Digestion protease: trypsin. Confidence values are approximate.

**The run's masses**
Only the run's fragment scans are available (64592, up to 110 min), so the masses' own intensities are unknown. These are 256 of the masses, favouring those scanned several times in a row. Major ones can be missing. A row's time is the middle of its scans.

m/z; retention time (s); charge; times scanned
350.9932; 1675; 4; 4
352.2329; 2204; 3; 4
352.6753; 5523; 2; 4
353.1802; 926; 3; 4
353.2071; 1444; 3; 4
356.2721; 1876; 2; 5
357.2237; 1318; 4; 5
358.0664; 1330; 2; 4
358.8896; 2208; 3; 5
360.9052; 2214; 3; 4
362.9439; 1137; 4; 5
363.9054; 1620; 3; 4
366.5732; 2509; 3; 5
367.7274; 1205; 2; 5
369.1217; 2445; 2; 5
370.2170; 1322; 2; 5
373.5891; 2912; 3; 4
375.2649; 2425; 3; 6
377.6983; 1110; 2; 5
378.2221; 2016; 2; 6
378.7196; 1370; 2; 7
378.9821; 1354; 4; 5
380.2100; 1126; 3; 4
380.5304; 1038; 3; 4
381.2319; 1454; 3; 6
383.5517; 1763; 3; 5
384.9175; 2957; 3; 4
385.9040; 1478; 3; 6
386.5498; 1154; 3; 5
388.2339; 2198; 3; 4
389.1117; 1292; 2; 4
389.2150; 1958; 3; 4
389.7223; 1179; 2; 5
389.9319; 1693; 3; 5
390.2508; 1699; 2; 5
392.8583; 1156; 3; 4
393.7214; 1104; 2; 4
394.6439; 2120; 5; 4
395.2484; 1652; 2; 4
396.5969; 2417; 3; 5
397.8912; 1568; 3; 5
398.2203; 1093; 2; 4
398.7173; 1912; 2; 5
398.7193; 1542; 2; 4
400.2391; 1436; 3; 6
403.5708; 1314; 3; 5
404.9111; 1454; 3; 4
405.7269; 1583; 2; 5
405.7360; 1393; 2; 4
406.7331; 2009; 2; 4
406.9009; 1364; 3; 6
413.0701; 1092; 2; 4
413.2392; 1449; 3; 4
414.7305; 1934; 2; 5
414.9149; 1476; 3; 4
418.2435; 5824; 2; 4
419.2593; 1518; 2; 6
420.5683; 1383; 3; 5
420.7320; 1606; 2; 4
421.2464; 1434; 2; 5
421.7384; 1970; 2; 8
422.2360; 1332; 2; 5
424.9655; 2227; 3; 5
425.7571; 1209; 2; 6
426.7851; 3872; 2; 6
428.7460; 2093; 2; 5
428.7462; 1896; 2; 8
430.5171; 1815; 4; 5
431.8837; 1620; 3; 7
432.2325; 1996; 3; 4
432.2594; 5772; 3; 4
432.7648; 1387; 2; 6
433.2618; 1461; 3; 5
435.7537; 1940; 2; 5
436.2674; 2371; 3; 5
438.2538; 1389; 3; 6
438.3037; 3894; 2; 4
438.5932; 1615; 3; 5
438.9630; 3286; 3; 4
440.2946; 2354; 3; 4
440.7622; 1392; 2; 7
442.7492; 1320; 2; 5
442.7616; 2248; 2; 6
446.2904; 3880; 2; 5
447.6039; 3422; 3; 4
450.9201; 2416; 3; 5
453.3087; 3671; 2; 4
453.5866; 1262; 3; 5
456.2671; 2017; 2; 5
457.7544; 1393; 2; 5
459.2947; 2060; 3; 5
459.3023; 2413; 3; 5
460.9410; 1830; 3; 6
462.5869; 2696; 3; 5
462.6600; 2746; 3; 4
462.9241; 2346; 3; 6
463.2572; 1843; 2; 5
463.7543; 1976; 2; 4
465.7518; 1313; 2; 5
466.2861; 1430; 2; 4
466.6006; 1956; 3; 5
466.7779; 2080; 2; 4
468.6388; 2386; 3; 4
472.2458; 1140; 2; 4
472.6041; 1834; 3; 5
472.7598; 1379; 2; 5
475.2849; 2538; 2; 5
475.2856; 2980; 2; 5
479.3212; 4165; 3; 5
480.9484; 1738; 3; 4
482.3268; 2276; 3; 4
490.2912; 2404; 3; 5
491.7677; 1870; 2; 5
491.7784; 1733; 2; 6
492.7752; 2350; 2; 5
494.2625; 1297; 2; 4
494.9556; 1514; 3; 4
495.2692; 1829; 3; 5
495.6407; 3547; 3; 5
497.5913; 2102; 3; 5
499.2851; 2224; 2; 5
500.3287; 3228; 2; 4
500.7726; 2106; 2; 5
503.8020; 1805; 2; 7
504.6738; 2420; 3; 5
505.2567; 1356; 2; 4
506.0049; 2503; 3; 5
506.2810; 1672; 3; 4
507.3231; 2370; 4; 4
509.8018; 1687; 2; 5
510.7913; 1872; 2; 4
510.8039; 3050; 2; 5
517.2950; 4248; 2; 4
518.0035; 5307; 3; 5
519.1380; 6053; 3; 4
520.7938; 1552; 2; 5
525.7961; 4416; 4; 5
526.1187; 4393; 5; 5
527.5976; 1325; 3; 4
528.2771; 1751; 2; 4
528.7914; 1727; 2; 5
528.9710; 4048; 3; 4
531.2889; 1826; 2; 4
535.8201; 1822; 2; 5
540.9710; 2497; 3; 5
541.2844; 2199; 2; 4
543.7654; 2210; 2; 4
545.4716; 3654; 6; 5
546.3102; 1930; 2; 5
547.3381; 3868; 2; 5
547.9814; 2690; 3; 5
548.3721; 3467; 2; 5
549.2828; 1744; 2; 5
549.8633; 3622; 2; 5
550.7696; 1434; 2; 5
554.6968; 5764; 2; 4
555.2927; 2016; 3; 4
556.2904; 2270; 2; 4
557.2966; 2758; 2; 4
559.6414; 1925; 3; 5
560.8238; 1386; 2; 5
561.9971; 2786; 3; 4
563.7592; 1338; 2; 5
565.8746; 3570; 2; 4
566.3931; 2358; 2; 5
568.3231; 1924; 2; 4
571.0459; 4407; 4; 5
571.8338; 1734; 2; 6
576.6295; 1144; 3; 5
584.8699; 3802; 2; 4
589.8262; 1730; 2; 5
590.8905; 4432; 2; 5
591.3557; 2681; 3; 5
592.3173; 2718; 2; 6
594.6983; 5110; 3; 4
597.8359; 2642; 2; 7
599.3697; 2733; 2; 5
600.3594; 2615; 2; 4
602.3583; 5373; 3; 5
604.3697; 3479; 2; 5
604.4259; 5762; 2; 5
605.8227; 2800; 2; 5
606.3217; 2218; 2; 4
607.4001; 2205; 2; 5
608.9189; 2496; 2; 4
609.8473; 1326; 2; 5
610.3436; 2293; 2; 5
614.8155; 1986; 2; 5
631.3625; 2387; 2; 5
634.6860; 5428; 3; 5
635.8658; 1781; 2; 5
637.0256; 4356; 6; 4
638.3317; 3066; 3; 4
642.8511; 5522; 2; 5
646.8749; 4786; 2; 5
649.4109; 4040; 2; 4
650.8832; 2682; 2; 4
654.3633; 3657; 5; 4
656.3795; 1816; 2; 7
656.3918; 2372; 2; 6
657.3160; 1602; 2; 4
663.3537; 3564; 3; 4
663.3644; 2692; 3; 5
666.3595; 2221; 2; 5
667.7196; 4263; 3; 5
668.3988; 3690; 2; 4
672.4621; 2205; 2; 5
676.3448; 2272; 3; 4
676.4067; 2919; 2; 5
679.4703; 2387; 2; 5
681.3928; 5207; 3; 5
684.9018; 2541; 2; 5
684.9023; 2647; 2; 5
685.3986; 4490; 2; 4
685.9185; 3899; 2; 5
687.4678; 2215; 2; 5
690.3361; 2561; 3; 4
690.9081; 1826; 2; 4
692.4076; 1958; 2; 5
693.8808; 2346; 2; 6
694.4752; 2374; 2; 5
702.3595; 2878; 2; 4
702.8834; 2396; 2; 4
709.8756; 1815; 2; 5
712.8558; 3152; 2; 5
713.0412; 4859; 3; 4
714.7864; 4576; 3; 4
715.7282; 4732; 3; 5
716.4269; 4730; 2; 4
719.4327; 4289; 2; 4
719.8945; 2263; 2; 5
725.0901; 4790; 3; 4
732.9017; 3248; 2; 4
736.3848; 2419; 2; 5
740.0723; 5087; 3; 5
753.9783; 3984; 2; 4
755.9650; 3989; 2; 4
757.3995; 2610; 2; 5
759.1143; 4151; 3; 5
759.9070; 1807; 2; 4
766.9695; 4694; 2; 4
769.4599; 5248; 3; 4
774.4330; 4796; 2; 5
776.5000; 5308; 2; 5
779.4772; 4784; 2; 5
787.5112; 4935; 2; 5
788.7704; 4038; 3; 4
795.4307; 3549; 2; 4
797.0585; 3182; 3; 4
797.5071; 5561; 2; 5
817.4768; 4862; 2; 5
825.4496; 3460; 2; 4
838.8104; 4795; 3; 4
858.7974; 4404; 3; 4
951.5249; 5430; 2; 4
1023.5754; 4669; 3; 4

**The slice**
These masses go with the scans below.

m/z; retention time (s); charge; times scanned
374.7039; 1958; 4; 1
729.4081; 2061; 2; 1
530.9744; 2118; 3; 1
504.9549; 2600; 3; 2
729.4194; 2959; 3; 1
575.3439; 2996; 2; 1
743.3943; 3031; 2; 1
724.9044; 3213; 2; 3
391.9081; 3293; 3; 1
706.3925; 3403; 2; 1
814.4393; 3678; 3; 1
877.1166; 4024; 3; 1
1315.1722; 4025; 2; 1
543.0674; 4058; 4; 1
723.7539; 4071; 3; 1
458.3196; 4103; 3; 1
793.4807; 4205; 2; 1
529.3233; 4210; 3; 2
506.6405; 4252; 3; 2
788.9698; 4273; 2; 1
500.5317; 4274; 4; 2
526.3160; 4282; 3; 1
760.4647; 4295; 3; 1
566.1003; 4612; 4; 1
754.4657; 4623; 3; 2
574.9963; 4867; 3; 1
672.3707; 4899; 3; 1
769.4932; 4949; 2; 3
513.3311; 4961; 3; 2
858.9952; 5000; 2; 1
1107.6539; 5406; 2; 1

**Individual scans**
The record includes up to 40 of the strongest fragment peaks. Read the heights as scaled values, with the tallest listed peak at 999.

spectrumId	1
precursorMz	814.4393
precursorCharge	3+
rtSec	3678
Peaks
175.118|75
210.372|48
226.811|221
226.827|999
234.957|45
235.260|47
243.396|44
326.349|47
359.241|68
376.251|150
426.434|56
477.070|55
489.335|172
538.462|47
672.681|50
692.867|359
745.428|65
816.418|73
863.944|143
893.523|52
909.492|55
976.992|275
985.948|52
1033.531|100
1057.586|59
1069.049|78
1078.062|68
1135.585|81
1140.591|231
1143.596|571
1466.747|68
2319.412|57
Ions assigned: 175.118 y_1, 359.241 y_3, 376.251 b_1, 489.335 b_2, 692.867 y_12^2+, 816.418 y_7, 863.944 y_16^2+, 976.992 y_18^2+, 1033.531 y_19^2+, 1057.586 b_8, 1069.049 b_18-17^2+
Potential peptides:
#1 [+304.2071]-AIPEGAVDNGQLRDVNEAIR 90%

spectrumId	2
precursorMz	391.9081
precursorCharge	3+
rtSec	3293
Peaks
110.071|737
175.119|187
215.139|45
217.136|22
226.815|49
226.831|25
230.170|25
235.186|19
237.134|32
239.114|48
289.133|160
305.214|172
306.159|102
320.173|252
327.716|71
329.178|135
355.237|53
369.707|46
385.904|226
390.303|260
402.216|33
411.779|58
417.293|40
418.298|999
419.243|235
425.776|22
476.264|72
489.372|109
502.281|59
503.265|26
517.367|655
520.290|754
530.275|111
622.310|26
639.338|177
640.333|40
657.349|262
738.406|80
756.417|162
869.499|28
Ions assigned: 110.071 immonium H, 175.119 y_1, 215.139 internal-TL, 237.134 internal-VH, 239.114 internal-HT, 289.133 y_2-17, 305.214 cleaved tag, 306.159 y_2, 320.173 y_5-18^2+, 327.716 b_3^2+, 329.178 y_5^2+, 369.707 y_6-18^2+, 385.904 precursor-18^3+, 390.303 a_1, 402.216 y_3-17, 418.298 b_1, 419.243 y_3, 425.776 b_5-18^2+, 489.372 a_2, 502.281 y_4-18, 503.265 y_4-17, 517.367 b_2, 520.290 y_4, 639.338 y_5-18, 657.349 y_5, 738.406 y_6-18, 756.417 y_6
Potential peptides:
#1 [+304.2071]-LVHTLMR 99%

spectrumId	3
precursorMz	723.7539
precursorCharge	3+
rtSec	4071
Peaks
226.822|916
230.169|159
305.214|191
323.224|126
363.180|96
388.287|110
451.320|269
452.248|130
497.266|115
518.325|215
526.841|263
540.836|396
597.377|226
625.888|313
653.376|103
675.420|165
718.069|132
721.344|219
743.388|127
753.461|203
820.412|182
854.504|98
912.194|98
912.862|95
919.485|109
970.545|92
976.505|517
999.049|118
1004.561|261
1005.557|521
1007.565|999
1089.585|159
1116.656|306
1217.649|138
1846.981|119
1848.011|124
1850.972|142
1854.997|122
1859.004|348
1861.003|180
Ions assigned: 305.214 cleaved tag, 363.180 y_3, 540.836 b_4^2+, 597.377 b_5^2+, 625.888 b_6^2+, 675.420 b_7^2+, 718.069 precursor-17^3+, 721.344 y_7, 753.461 b_9^2+, 820.412 y_8, 854.504 b_11^2+, 919.485 y_9, 976.505 y_10, 1089.585 y_11, 1217.649 y_12
Potential peptides:
#1 [+304.2071]-SK[+304.2071]QQIGVVGMAVMGR 99%

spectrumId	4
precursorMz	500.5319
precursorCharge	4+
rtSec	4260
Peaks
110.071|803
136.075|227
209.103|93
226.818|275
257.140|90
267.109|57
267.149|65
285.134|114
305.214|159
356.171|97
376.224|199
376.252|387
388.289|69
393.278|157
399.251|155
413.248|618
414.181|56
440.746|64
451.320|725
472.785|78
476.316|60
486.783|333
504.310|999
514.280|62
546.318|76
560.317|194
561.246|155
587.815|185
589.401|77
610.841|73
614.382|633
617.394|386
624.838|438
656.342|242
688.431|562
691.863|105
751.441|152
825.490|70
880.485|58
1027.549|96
Ions assigned: 110.071 immonium H, 136.075 immonium Y, 209.103 internal-AH, 257.140 internal-HF-28, 267.109 internal-EH, 285.134 internal-HF, 305.214 cleaved tag, 356.171 internal-AHF, 376.224 y_3^2+, 376.252 b_1, 413.248 b_5^2+, 440.746 y_4^2+, 451.320 y_1, 476.316 a_2, 486.783 b_6^2+, 504.310 b_2, 514.280 y_5^2+, 560.317 b_7^2+, 561.246 internal-HFFE, 587.815 y_6^2+, 589.401 a_3, 614.382 y_2, 617.394 b_3, 624.838 b_8^2+, 656.342 y_7^2+, 688.431 b_4, 691.863 y_8^2+, 751.441 y_3, 825.490 b_5, 880.485 y_4, 1027.549 y_5
Potential peptides:
#1 [+304.2071]-AQIAHFFEHYK[+304.2071] 99%

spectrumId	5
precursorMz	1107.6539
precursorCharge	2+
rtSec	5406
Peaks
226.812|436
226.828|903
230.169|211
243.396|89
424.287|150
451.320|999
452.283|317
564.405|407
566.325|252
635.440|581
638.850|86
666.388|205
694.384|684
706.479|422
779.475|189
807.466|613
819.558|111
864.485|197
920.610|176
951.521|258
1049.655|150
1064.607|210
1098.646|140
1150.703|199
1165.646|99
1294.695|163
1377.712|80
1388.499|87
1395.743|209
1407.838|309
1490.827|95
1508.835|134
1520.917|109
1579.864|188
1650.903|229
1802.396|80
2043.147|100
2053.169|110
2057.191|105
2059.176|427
Ions assigned: 424.287 a_1, 451.320 y_1, 452.283 b_1, 564.405 y_2, 566.325 b_2, 635.440 y_3, 666.388 a_3, 694.384 b_3, 706.479 y_4, 779.475 a_4, 807.466 b_4, 819.558 y_5, 864.485 b_5, 920.610 y_6, 951.521 b_6, 1049.655 y_7, 1064.607 b_7, 1098.646 precursor-18^2+, 1150.703 y_8, 1165.646 b_8, 1294.695 b_9, 1395.743 b_10, 1407.838 y_11, 1490.827 b_11-18, 1508.835 b_11, 1520.917 y_12, 1579.864 b_12, 1650.903 b_13
Potential peptides:
#1 [+304.2071]-FNQIGSLTETLAAIK[+304.2071] 99%

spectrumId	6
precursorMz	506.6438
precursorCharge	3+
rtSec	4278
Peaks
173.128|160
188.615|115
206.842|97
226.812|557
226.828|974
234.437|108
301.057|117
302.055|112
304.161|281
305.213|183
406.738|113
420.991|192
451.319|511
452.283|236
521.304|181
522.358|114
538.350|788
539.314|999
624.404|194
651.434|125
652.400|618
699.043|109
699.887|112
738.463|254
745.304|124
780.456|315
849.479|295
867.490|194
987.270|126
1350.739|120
Ions assigned: 305.213 cleaved tag, 451.319 y_1, 452.283 b_1, 521.304 b_2-18, 538.350 y_2, 539.314 b_2, 624.404 a_3, 651.434 y_3, 652.400 b_3, 738.463 y_4, 780.456 b_4, 849.479 b_5-18, 867.490 b_5
Potential peptides:
#1 [+304.2071]-FSIQSISK[+304.2071] 99%

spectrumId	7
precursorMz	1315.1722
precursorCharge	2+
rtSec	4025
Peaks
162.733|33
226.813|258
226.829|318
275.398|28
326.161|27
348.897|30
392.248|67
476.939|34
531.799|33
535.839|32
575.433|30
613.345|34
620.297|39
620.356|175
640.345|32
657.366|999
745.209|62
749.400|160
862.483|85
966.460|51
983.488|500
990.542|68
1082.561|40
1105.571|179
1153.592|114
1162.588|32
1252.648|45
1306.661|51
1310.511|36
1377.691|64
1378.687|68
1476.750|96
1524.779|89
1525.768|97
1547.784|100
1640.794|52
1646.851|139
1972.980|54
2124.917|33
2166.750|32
Ions assigned: 392.248 b_1, 620.356 b_3, 640.345 y_6-17, 657.366 y_6, 749.400 b_4, 862.483 b_5, 966.460 y_9-17, 983.488 y_9, 990.542 b_6, 1082.561 y_10, 1105.571 b_7, 1153.592 y_11, 1162.588 b_8, 1306.661 precursor-17^2+, 1377.691 b_10, 1378.687 b_10 isotope, 1476.750 b_11, 1524.779 y_15, 1547.784 b_12, 1646.851 b_13, 1972.980 b_16
Potential peptides:
#1 [+304.2071]-SLDELQDGSQVAVPNDPTNLGR 99%

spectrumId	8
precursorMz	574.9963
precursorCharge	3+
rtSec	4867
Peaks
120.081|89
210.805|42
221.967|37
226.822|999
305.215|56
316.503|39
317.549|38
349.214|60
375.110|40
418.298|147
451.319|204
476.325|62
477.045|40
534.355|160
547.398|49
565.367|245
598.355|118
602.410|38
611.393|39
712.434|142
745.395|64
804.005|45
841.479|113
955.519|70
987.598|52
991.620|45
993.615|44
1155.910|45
Ions assigned: 120.081 immonium F, 305.215 cleaved tag, 349.214 y_3^2+, 418.298 b_1, 451.319 y_1, 534.355 y_2-64, 565.367 b_2, 598.355 y_2, 712.434 b_3, 841.479 b_4, 955.519 b_5
Potential peptides:
#1 [+304.2071]-LFFENAVM[+15.9949]K[+304.2071] 99%

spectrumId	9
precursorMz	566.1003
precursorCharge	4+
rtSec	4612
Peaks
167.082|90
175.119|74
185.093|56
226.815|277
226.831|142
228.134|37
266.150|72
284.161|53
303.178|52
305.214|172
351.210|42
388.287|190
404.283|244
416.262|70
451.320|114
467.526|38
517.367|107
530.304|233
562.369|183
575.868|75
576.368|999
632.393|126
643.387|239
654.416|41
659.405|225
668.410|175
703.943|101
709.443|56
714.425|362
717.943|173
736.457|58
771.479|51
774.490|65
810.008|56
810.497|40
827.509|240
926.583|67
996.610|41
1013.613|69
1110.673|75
Ions assigned: 167.082 internal-PS-18, 175.119 y_1, 185.093 internal-PS, 228.134 internal-LN, 266.150 internal-PSV-18, 284.161 internal-PSV, 303.178 y_2, 305.214 cleaved tag, 404.283 b_1, 416.262 y_3, 517.367 b_2, 530.304 y_4, 576.368 b_5^2+, 632.393 b_3, 643.387 y_5, 659.405 b_7-18^2+, 668.410 b_7^2+, 714.425 y_6, 717.943 b_8^2+, 774.490 b_9^2+, 810.008 b_10^2+, 827.509 y_7, 926.583 y_8, 1013.613 y_9, 1110.673 y_10
Potential peptides:
#1 [+304.2071]-VLDSK[+304.2071]PSVLALNIQR 99%

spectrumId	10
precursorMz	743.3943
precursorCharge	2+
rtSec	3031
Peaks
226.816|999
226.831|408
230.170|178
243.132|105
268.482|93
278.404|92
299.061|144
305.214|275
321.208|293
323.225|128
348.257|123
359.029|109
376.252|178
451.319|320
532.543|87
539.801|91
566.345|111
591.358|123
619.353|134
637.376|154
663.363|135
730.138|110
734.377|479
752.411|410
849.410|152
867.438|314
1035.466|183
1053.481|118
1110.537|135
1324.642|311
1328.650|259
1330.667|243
Ions assigned: 305.214 cleaved tag, 348.257 a_1, 376.252 b_1, 451.319 y_1, 566.345 y_2, 591.358 a_3, 619.353 b_3, 637.376 y_3, 734.377 b_4, 752.411 y_4, 849.410 b_5, 867.438 y_5, 1035.466 b_7, 1110.537 y_7
Potential peptides:
#1 [+304.2071]-AGWN[+0.9840]DADK[+304.2071] 99%

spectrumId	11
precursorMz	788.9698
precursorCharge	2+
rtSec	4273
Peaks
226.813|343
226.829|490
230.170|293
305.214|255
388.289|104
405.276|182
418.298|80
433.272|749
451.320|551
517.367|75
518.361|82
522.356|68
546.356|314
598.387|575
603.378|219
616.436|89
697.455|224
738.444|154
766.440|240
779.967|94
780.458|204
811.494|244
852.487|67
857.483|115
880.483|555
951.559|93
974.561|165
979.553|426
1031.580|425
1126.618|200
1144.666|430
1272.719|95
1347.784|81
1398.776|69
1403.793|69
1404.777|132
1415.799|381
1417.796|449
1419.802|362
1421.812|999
Ions assigned: 305.214 cleaved tag, 405.276 a_1, 433.272 b_1, 451.320 y_1, 518.361 a_2, 546.356 b_2, 598.387 y_2, 603.378 b_3, 697.455 y_3, 738.444 a_4, 766.440 b_4, 779.967 precursor-18^2+, 780.458 precursor-17^2+, 811.494 y_4, 852.487 a_5, 880.483 b_5, 951.559 a_6, 974.561 y_5, 979.553 b_6, 1031.580 y_6, 1126.618 b_7, 1144.666 y_7
Potential peptides:
#1 [+304.2071]-QLGYNVFK[+304.2071] 99%

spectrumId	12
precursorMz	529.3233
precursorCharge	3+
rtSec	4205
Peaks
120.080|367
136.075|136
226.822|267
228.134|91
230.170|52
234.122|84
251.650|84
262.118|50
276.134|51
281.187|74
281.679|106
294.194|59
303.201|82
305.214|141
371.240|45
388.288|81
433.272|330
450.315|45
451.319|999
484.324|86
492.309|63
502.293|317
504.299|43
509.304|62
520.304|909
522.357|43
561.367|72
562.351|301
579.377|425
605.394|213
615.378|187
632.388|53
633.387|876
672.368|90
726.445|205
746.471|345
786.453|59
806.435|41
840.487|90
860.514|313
Ions assigned: 120.080 immonium F, 228.134 internal-LN, 234.122 internal-NF-28, 262.118 internal-NF, 276.134 internal-FQ, 281.679 y_2-17^2+, 305.214 cleaved tag, 433.272 b_1, 451.319 y_1, 492.309 a_2, 502.293 b_2-18, 520.304 b_2, 561.367 y_2-18, 562.351 y_2-17, 579.377 y_2, 605.394 a_3, 615.378 b_3-18, 633.387 b_3, 726.445 y_3, 746.471 b_4, 840.487 y_4, 860.514 b_5
Potential peptides:
#1 [+304.2071]-QSILNFQK[+304.2071] 99%

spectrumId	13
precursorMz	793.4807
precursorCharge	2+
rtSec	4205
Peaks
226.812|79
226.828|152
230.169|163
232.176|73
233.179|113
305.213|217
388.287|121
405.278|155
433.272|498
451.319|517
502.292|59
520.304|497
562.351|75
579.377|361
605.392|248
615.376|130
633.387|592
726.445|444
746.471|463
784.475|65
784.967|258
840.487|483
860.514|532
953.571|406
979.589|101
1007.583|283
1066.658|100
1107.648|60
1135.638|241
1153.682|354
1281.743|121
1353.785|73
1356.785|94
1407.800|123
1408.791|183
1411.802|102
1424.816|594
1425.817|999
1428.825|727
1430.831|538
The same neutral mass as scan 12, in a different charge state and at about the same time. Recurring here: that scan's b_2, b_3, b_4, b_5, y_1, y_2, y_3 and y_4.
Ions assigned: 305.213 cleaved tag, 405.278 a_1, 433.272 b_1, 451.319 y_1, 502.292 b_2-18, 520.304 b_2, 562.351 y_2-17, 579.377 y_2, 605.392 a_3, 615.376 b_3-18, 633.387 b_3, 726.445 y_3, 746.471 b_4, 784.475 precursor-18^2+, 784.967 precursor-17^2+, 840.487 y_4, 860.514 b_5, 953.571 y_5, 979.589 a_6, 1007.583 b_6, 1066.658 y_6, 1107.648 a_7, 1135.638 b_7, 1153.682 y_7
Potential peptides:
#1 [+304.2071]-QSILNFQK[+304.2071] 99%

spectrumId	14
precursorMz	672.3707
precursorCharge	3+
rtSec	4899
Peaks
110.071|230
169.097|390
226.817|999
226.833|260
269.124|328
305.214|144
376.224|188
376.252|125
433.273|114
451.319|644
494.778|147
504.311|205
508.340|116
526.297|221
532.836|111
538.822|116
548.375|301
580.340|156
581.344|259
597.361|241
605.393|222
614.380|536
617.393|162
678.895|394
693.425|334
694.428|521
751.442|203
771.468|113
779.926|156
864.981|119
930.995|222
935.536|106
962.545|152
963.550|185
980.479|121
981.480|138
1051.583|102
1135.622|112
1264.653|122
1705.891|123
Relative to scan 4, the neutral mass is about 15.99 Da heavier. The peaks in common include scan 4's b_1, b_2, b_3, y_1, y_2, y_3 and y_3^2+. Shifted by that mass, divided by the ion's charge: that scan's b_6^2+ to 494.778.
Ions assigned: 110.071 immonium H, 305.214 cleaved tag, 376.224 y_3^2+, 376.252 b_1, 451.319 y_1, 494.778 b_6^2+, 504.311 b_2, 597.361 y_2-17, 614.380 y_2, 617.393 b_3, 751.442 y_3, 1135.622 b_7, 1264.653 b_8
Potential peptides:
#1 [+304.2071]-AQIAH[+15.9949]FFEHYK[+304.2071] 70%

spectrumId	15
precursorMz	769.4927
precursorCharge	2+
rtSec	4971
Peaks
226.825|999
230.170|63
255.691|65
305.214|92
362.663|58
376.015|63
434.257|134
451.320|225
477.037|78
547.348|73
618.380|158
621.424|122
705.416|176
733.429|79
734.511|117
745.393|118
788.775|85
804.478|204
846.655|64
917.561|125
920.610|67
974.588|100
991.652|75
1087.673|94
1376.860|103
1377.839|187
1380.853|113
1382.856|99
Ions assigned: 305.214 cleaved tag, 434.257 b_1, 451.320 y_1, 547.348 b_2, 618.380 b_3, 621.424 y_3, 705.416 b_4, 734.511 y_4, 804.478 b_5, 917.561 b_6, 920.610 y_6, 974.588 b_7, 991.652 y_7, 1087.673 b_8
Potential peptides:
#1 [+304.2071]-EIASVLGIK[+304.2071] 99%

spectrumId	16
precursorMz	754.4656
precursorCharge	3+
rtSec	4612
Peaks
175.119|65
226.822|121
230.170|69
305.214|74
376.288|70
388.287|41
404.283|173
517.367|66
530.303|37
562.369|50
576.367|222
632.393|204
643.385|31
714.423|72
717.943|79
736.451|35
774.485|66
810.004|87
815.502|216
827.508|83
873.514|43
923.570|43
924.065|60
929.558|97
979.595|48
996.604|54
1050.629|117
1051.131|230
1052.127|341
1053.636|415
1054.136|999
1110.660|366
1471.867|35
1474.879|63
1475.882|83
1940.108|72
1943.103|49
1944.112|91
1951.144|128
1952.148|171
The same neutral mass as scan 9, at another charge and at about the same time. Recurring here: scan 9's b_9^2+, b_10^2+, y_1, y_4, y_5, y_6, y_7 and y_10.
Ions assigned: 175.119 y_1, 305.214 cleaved tag, 376.288 a_1, 404.283 b_1, 517.367 b_2, 530.303 y_4, 576.367 b_5^2+, 632.393 b_3, 643.385 y_5, 714.423 y_6, 717.943 b_8^2+, 774.485 b_9^2+, 810.004 b_10^2+, 815.502 y_12^2+, 827.508 y_7, 923.570 b_12^2+, 924.065 b_12^2+ isotope, 929.558 y_14^2+, 1110.660 y_10
Potential peptides:
#1 [+304.2071]-VLDSK[+304.2071]PSVLALNIQR 99%

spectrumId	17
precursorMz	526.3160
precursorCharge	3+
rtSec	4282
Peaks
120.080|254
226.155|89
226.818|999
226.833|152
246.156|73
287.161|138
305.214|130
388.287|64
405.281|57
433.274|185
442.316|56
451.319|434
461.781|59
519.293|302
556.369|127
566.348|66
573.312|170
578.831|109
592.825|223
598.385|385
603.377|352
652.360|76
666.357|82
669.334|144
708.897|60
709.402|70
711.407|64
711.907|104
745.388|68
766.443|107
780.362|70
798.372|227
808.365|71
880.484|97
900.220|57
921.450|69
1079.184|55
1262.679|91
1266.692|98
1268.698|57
The same neutral mass as scan 11, at another charge and at about the same time. The peaks in common include that scan's b_1, b_3, b_4, b_5, y_1 and y_2.
Ions assigned: 120.080 immonium F, 305.214 cleaved tag, 405.281 a_1, 433.274 b_1, 451.319 y_1, 598.385 y_2, 603.377 b_3, 766.443 b_4, 880.484 b_5
Potential peptides:
#1 [+304.2071]-QLGYNVFK[+304.2071] 99%

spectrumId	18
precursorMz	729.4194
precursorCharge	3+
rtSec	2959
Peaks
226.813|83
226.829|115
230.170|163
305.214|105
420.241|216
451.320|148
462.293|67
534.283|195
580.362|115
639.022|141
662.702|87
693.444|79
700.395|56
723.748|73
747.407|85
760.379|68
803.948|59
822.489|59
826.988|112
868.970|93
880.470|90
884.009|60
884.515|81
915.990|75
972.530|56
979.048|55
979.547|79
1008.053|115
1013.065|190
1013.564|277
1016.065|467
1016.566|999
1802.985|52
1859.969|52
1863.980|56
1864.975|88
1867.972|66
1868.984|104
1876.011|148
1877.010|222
Ions assigned: 305.214 cleaved tag, 420.241 b_1, 451.320 y_1, 534.283 b_2, 580.362 y_2, 693.444 y_3, 723.748 precursor-17^3+, 747.407 b_8^2+, 760.379 b_4, 803.948 b_9^2+, 822.489 y_4, 826.988 y_9^2+, 884.009 y_10^2+, 884.515 y_10^2+ isotope
Potential peptides:
#1 [+304.2071]-DNPETAK[+304.2071]EIEK[+304.2071] 99%

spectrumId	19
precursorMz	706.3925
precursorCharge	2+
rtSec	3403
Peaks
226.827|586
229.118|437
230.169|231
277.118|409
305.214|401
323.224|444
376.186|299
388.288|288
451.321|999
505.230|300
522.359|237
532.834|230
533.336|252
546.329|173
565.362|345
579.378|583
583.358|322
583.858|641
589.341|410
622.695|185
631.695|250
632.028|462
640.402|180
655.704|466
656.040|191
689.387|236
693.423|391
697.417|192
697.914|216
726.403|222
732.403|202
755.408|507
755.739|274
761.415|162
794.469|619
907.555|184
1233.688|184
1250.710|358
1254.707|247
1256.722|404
Ions assigned: 229.118 b_2, 305.214 cleaved tag, 376.186 b_3, 451.321 y_1, 505.230 b_4, 522.359 y_2, 579.378 y_3, 693.423 y_4, 794.469 y_5, 907.555 y_6
Potential peptides:
#1 VEFEITNGAK[+304.2071] 99%

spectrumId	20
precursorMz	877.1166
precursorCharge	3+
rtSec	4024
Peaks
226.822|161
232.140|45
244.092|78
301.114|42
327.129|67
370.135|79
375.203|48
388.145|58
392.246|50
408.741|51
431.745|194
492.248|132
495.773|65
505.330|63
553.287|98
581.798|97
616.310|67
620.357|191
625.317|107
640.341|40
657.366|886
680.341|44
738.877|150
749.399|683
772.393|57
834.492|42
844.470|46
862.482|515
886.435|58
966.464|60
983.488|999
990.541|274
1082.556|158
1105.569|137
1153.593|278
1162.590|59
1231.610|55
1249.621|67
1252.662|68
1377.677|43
The same neutral mass as scan 7, in a different charge state and at about the same time. Recurring here: that scan's b_6, b_7, b_8, b_10, y_6, y_9, y_10 and y_11.
Ions assigned: 232.140 y_2, 244.092 internal-QD, 301.114 internal-QDG, 327.129 internal-PND, 388.145 internal-QDGS, 392.246 b_1, 492.248 y_9^2+, 505.330 b_2, 620.357 b_3, 640.341 y_6-17, 657.366 y_6, 749.399 b_4, 772.393 y_7, 834.492 a_5, 844.470 b_5-18, 862.482 b_5, 886.435 y_8, 966.464 y_9-17, 983.488 y_9, 990.541 b_6, 1082.556 y_10, 1105.569 b_7, 1153.593 y_11, 1162.590 b_8, 1231.610 b_9-18, 1249.621 b_9, 1252.662 y_12, 1377.677 b_10
Potential peptides:
#1 [+304.2071]-SLDELQDGSQVAVPNDPTNLGR 99%

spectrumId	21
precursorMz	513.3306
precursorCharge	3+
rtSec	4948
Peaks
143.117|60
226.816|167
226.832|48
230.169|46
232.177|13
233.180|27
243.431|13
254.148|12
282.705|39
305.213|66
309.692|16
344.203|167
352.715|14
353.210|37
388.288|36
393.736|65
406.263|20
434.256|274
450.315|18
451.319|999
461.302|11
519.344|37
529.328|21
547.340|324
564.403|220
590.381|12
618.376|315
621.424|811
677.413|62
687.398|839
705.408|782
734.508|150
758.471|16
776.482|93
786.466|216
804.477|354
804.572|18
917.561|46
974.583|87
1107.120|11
The same neutral mass as scan 15, in a different charge state and at about the same time. The peaks in common include scan 15's b_3, b_4, b_5, b_6, b_7, y_1, y_3 and y_4.
Ions assigned: 282.705 y_2^2+, 305.213 cleaved tag, 406.263 a_1, 434.256 b_1, 451.319 y_1, 519.344 a_2, 529.328 b_2-18, 547.340 b_2, 564.403 y_2, 590.381 a_3, 618.376 b_3, 621.424 y_3, 677.413 a_4, 687.398 b_4-18, 705.408 b_4, 734.508 y_4, 776.482 a_5, 786.466 b_5-18, 804.477 b_5, 917.561 b_6, 974.583 b_7
Potential peptides:
#1 [+304.2071]-EIASVLGIK[+304.2071] 99%

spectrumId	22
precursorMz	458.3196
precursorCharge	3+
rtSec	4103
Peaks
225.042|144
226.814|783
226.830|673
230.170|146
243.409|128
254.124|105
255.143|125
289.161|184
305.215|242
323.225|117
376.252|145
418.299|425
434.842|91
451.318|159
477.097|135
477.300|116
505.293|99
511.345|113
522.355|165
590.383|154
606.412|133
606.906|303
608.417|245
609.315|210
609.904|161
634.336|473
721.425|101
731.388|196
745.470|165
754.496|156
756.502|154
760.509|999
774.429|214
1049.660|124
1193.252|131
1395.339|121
Ions assigned: nothing assigned
Potential peptides: not identified

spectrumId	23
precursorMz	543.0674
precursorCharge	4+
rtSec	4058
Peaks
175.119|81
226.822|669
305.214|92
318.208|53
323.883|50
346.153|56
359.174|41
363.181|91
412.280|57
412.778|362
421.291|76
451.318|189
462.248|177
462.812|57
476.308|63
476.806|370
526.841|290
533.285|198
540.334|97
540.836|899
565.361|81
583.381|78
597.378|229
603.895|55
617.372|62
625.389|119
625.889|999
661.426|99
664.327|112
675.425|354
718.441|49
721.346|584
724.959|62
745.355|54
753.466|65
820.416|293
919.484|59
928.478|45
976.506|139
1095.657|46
Same neutral mass as scan 3, in a different charge state and at about the same time. The peaks in common include that scan's b_6^2+, b_7^2+, b_9^2+, y_3, y_7, y_8, y_9 and y_10.
Ions assigned: 175.119 y_1, 305.214 cleaved tag, 346.153 y_3-17, 359.174 internal-VGMA, 363.181 y_3, 412.778 b_2^2+, 462.248 y_4, 476.806 b_3^2+, 533.285 y_5, 540.836 b_4^2+, 597.378 b_5^2+, 617.372 b_6-17^2+, 625.889 b_6^2+, 664.327 y_6, 675.425 b_7^2+, 721.346 y_7, 724.959 b_8^2+, 753.466 b_9^2+, 820.416 y_8, 919.484 y_9, 976.506 y_10
Potential peptides:
#1 [+304.2071]-SK[+304.2071]QQIGVVGMAVMGR 99%

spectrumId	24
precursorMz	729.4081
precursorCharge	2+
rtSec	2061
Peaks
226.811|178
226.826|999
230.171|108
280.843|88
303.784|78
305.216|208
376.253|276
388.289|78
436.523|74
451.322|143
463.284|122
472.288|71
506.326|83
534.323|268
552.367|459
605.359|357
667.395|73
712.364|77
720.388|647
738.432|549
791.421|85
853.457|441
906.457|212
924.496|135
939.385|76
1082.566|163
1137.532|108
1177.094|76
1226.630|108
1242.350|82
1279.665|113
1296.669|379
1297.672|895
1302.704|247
Ions assigned: 305.216 cleaved tag, 376.253 b_1, 451.322 y_1, 463.284 b_2, 506.326 a_3, 534.323 b_3, 552.367 y_2, 605.359 b_4, 667.395 y_3, 720.388 b_5, 738.432 y_4, 791.421 b_6, 853.457 y_5, 906.457 b_7, 924.496 y_6, 1082.566 y_8
Potential peptides:
#1 [+304.2071]-ASAAN[+0.9840]ADTK[+304.2071] 99%

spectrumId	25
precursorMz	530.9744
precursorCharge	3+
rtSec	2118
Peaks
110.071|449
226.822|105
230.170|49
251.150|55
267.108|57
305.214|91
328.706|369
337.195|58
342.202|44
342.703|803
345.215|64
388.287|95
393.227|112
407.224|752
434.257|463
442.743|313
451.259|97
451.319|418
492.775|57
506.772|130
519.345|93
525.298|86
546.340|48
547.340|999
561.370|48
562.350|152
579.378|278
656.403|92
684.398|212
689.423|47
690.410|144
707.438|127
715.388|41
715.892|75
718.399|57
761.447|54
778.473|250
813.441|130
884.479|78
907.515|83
Ions assigned: 110.071 immonium H, 251.150 internal-LH, 267.108 internal-HE, 305.214 cleaved tag, 342.703 b_3^2+, 407.224 b_4^2+, 434.257 b_1, 442.743 b_5^2+, 451.319 y_1, 506.772 b_6^2+, 519.345 a_2, 525.298 precursor-17^3+, 547.340 b_2, 561.370 y_2-18, 562.350 y_2-17, 579.378 y_2, 656.403 a_3, 684.398 b_3, 689.423 y_3-18, 690.410 y_3-17, 707.438 y_3, 761.447 y_4-17, 778.473 y_4, 813.441 b_4, 884.479 b_5, 907.515 y_5
Potential peptides:
#1 [+304.2071]-ELHEAQQK[+304.2071] 99%

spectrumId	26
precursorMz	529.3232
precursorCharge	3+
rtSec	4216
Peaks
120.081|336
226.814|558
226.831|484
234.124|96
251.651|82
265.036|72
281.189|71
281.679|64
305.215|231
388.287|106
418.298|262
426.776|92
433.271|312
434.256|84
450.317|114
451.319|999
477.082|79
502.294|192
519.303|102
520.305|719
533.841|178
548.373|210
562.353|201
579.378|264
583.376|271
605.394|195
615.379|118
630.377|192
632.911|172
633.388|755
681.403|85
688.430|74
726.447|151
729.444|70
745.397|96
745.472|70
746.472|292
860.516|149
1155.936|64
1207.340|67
Same precursor as scan 12 and at about the same time. Shared peaks include that scan's b_1, b_2, b_3, b_4, b_5, y_1, y_2 and y_3.
Ions assigned: 120.081 immonium F, 281.679 y_2-17^2+, 305.215 cleaved tag, 433.271 b_1, 451.319 y_1, 502.294 b_2-18, 520.305 b_2, 562.353 y_2-17, 579.378 y_2, 605.394 a_3, 615.379 b_3-18, 633.388 b_3, 726.447 y_3, 729.444 b_4-17, 746.472 b_4, 860.516 b_5
Potential peptides:
#1 [+304.2071]-QSILNFQK[+304.2071] 99%

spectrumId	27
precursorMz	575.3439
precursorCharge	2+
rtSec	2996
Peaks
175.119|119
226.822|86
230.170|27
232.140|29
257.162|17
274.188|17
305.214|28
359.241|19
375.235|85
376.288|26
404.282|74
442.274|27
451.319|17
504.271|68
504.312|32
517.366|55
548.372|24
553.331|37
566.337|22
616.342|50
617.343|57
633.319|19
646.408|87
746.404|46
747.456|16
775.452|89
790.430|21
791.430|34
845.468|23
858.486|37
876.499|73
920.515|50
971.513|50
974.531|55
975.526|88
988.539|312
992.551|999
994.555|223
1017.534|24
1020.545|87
Ions assigned: 175.119 y_1, 257.162 y_2-17, 274.188 y_2, 305.214 cleaved tag, 375.235 y_3, 376.288 a_1, 404.282 b_1, 517.366 b_2, 566.337 precursor-18^2+, 633.319 y_5, 646.408 b_3, 746.404 y_6, 747.456 a_4, 775.452 b_4, 858.486 b_5-18, 876.499 b_5
Potential peptides:
#1 [+304.2071]-VIEQ[+0.9840]TVR 99%

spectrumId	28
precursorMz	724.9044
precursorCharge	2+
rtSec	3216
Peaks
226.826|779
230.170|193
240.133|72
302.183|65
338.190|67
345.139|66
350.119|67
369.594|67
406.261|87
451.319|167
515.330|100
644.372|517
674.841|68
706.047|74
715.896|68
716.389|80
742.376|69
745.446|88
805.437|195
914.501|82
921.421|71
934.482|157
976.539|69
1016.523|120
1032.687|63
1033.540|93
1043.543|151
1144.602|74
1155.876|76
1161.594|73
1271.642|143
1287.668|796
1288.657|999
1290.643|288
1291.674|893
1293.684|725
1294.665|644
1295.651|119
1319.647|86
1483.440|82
Ions assigned: 406.261 b_1, 515.330 y_4, 644.372 y_5, 715.896 precursor-18^2+, 716.389 precursor-17^2+, 742.376 y_6-17, 805.437 b_5, 934.482 b_6, 1016.523 b_7-17, 1033.540 b_7, 1043.543 y_9, 1161.594 b_8
Potential peptides:
#1 [+304.2071]-TGNLDEVQIR 99%

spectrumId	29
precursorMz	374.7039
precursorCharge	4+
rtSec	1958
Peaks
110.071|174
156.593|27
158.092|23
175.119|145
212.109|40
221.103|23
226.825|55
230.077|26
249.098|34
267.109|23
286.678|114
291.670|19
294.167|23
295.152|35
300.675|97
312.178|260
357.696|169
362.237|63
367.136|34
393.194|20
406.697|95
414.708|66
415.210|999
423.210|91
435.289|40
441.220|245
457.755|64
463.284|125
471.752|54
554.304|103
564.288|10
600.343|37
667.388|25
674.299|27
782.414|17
Ions assigned: 110.071 immonium H, 156.593 y_2^2+, 158.092 y_1-17, 175.119 y_1, 212.109 y_3-18^2+, 230.077 internal-ND, 249.098 internal-EH-18, 267.109 internal-EH, 291.670 b_3-18^2+, 294.167 y_2-18, 295.152 y_2-17, 300.675 b_3^2+, 312.178 y_2, 357.696 b_4^2+, 362.237 b_1, 367.136 internal-HND, 406.697 b_5-17^2+, 415.210 b_5^2+, 423.210 y_3-18, 435.289 a_2, 441.220 y_3, 463.284 b_2, 471.752 b_6^2+, 554.304 y_4, 600.343 b_3, 667.388 y_5, 782.414 y_6
Potential peptides:
#1 [+304.2071]-GTHNDLLEHR 99%

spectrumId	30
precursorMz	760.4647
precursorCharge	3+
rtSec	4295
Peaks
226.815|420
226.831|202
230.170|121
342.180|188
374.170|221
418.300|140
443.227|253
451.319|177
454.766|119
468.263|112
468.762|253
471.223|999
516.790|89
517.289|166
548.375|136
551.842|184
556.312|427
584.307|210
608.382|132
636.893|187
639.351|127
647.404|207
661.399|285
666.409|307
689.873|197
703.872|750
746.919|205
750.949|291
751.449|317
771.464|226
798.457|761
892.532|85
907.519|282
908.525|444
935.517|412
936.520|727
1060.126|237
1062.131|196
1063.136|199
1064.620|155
Ions assigned: 451.319 y_1, 551.842 b_4^2+, 608.382 b_5^2+, 636.893 b_6^2+, 666.409 y_4, 750.949 b_8^2+, 751.449 b_8^2+ isotope, 1064.620 y_8
Potential peptides:
#1 [+304.2071]-K[+304.2071]TYTIGLDLGGTK[+304.2071] 90%

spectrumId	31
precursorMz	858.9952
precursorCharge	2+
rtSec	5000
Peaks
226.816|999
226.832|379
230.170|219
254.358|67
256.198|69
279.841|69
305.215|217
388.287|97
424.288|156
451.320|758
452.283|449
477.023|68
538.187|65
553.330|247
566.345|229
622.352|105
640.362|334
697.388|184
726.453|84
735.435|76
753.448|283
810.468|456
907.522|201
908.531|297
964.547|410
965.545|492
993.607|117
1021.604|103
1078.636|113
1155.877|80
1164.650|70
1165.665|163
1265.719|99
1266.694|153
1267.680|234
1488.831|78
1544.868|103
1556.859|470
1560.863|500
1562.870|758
Ions assigned: 305.215 cleaved tag, 424.288 a_1, 451.320 y_1, 452.283 b_1, 553.330 b_2, 566.345 y_2, 622.352 b_3-18, 640.362 b_3, 697.388 y_3, 735.435 b_4-18, 753.448 b_4, 810.468 b_5, 907.522 b_6, 964.547 y_6, 965.545 y_6 isotope, 1265.719 y_9
Potential peptides:
#1 [+304.2071]-FTSLGPLMDK[+304.2071] 99%

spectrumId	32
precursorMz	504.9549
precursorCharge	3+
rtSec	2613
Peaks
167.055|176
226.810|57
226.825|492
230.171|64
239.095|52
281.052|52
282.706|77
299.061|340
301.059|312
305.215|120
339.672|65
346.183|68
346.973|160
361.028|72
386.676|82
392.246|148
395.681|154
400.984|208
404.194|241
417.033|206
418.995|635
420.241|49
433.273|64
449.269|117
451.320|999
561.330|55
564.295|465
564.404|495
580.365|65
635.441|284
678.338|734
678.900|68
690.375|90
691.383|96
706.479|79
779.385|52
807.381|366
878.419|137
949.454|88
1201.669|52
Ions assigned: 282.706 y_2^2+, 305.215 cleaved tag, 392.246 b_1, 449.269 b_2, 451.320 y_1, 564.295 b_3, 564.404 y_2, 635.441 y_3, 678.338 b_4, 706.479 y_4, 779.385 a_5, 807.381 b_5, 878.419 b_6, 949.454 b_7
Potential peptides:
#1 [+304.2071]-SGDNEAALK[+304.2071] 99%

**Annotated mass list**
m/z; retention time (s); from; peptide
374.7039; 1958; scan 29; [+304.2071]-GTHNDLLEHR
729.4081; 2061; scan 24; [+304.2071]-ASAAN[+0.9840]ADTK[+304.2071]
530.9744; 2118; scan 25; [+304.2071]-ELHEAQQK[+304.2071]
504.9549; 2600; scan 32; [+304.2071]-SGDNEAALK[+304.2071]
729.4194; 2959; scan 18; [+304.2071]-DNPETAK[+304.2071]EIEK[+304.2071]
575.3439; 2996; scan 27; [+304.2071]-VIEQ[+0.9840]TVR
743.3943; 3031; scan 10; [+304.2071]-AGWN[+0.9840]DADK[+304.2071]
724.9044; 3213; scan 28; [+304.2071]-TGNLDEVQIR
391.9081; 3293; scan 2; [+304.2071]-LVHTLMR
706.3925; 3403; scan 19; VEFEITNGAK[+304.2071]
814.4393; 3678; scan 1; [+304.2071]-AIPEGAVDNGQLRDVNEAIR
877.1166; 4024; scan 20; [+304.2071]-SLDELQDGSQVAVPNDPTNLGR
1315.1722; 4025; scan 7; [+304.2071]-SLDELQDGSQVAVPNDPTNLGR
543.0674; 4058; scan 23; [+304.2071]-SK[+304.2071]QQIGVVGMAVMGR
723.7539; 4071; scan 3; [+304.2071]-SK[+304.2071]QQIGVVGMAVMGR
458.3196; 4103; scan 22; not assigned
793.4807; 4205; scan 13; [+304.2071]-QSILNFQK[+304.2071]
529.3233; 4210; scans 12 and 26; [+304.2071]-QSILNFQK[+304.2071]
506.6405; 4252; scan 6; [+304.2071]-FSIQSISK[+304.2071]
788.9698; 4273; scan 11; [+304.2071]-QLGYNVFK[+304.2071]
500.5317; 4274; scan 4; [+304.2071]-AQIAHFFEHYK[+304.2071]
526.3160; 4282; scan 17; [+304.2071]-QLGYNVFK[+304.2071]
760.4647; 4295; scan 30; [+304.2071]-K[+304.2071]TYTIGLDLGGTK[+304.2071]
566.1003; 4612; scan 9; [+304.2071]-VLDSK[+304.2071]PSVLALNIQR
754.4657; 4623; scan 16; [+304.2071]-VLDSK[+304.2071]PSVLALNIQR
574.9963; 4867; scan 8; [+304.2071]-LFFENAVM[+15.9949]K[+304.2071]
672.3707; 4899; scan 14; [+304.2071]-AQIAH[+15.9949]FFEHYK[+304.2071] (uncertain)
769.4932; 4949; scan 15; [+304.2071]-EIASVLGIK[+304.2071]
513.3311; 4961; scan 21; [+304.2071]-EIASVLGIK[+304.2071]
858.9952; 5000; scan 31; [+304.2071]-FTSLGPLMDK[+304.2071]
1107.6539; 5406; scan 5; [+304.2071]-FNQIGSLTETLAAIK[+304.2071]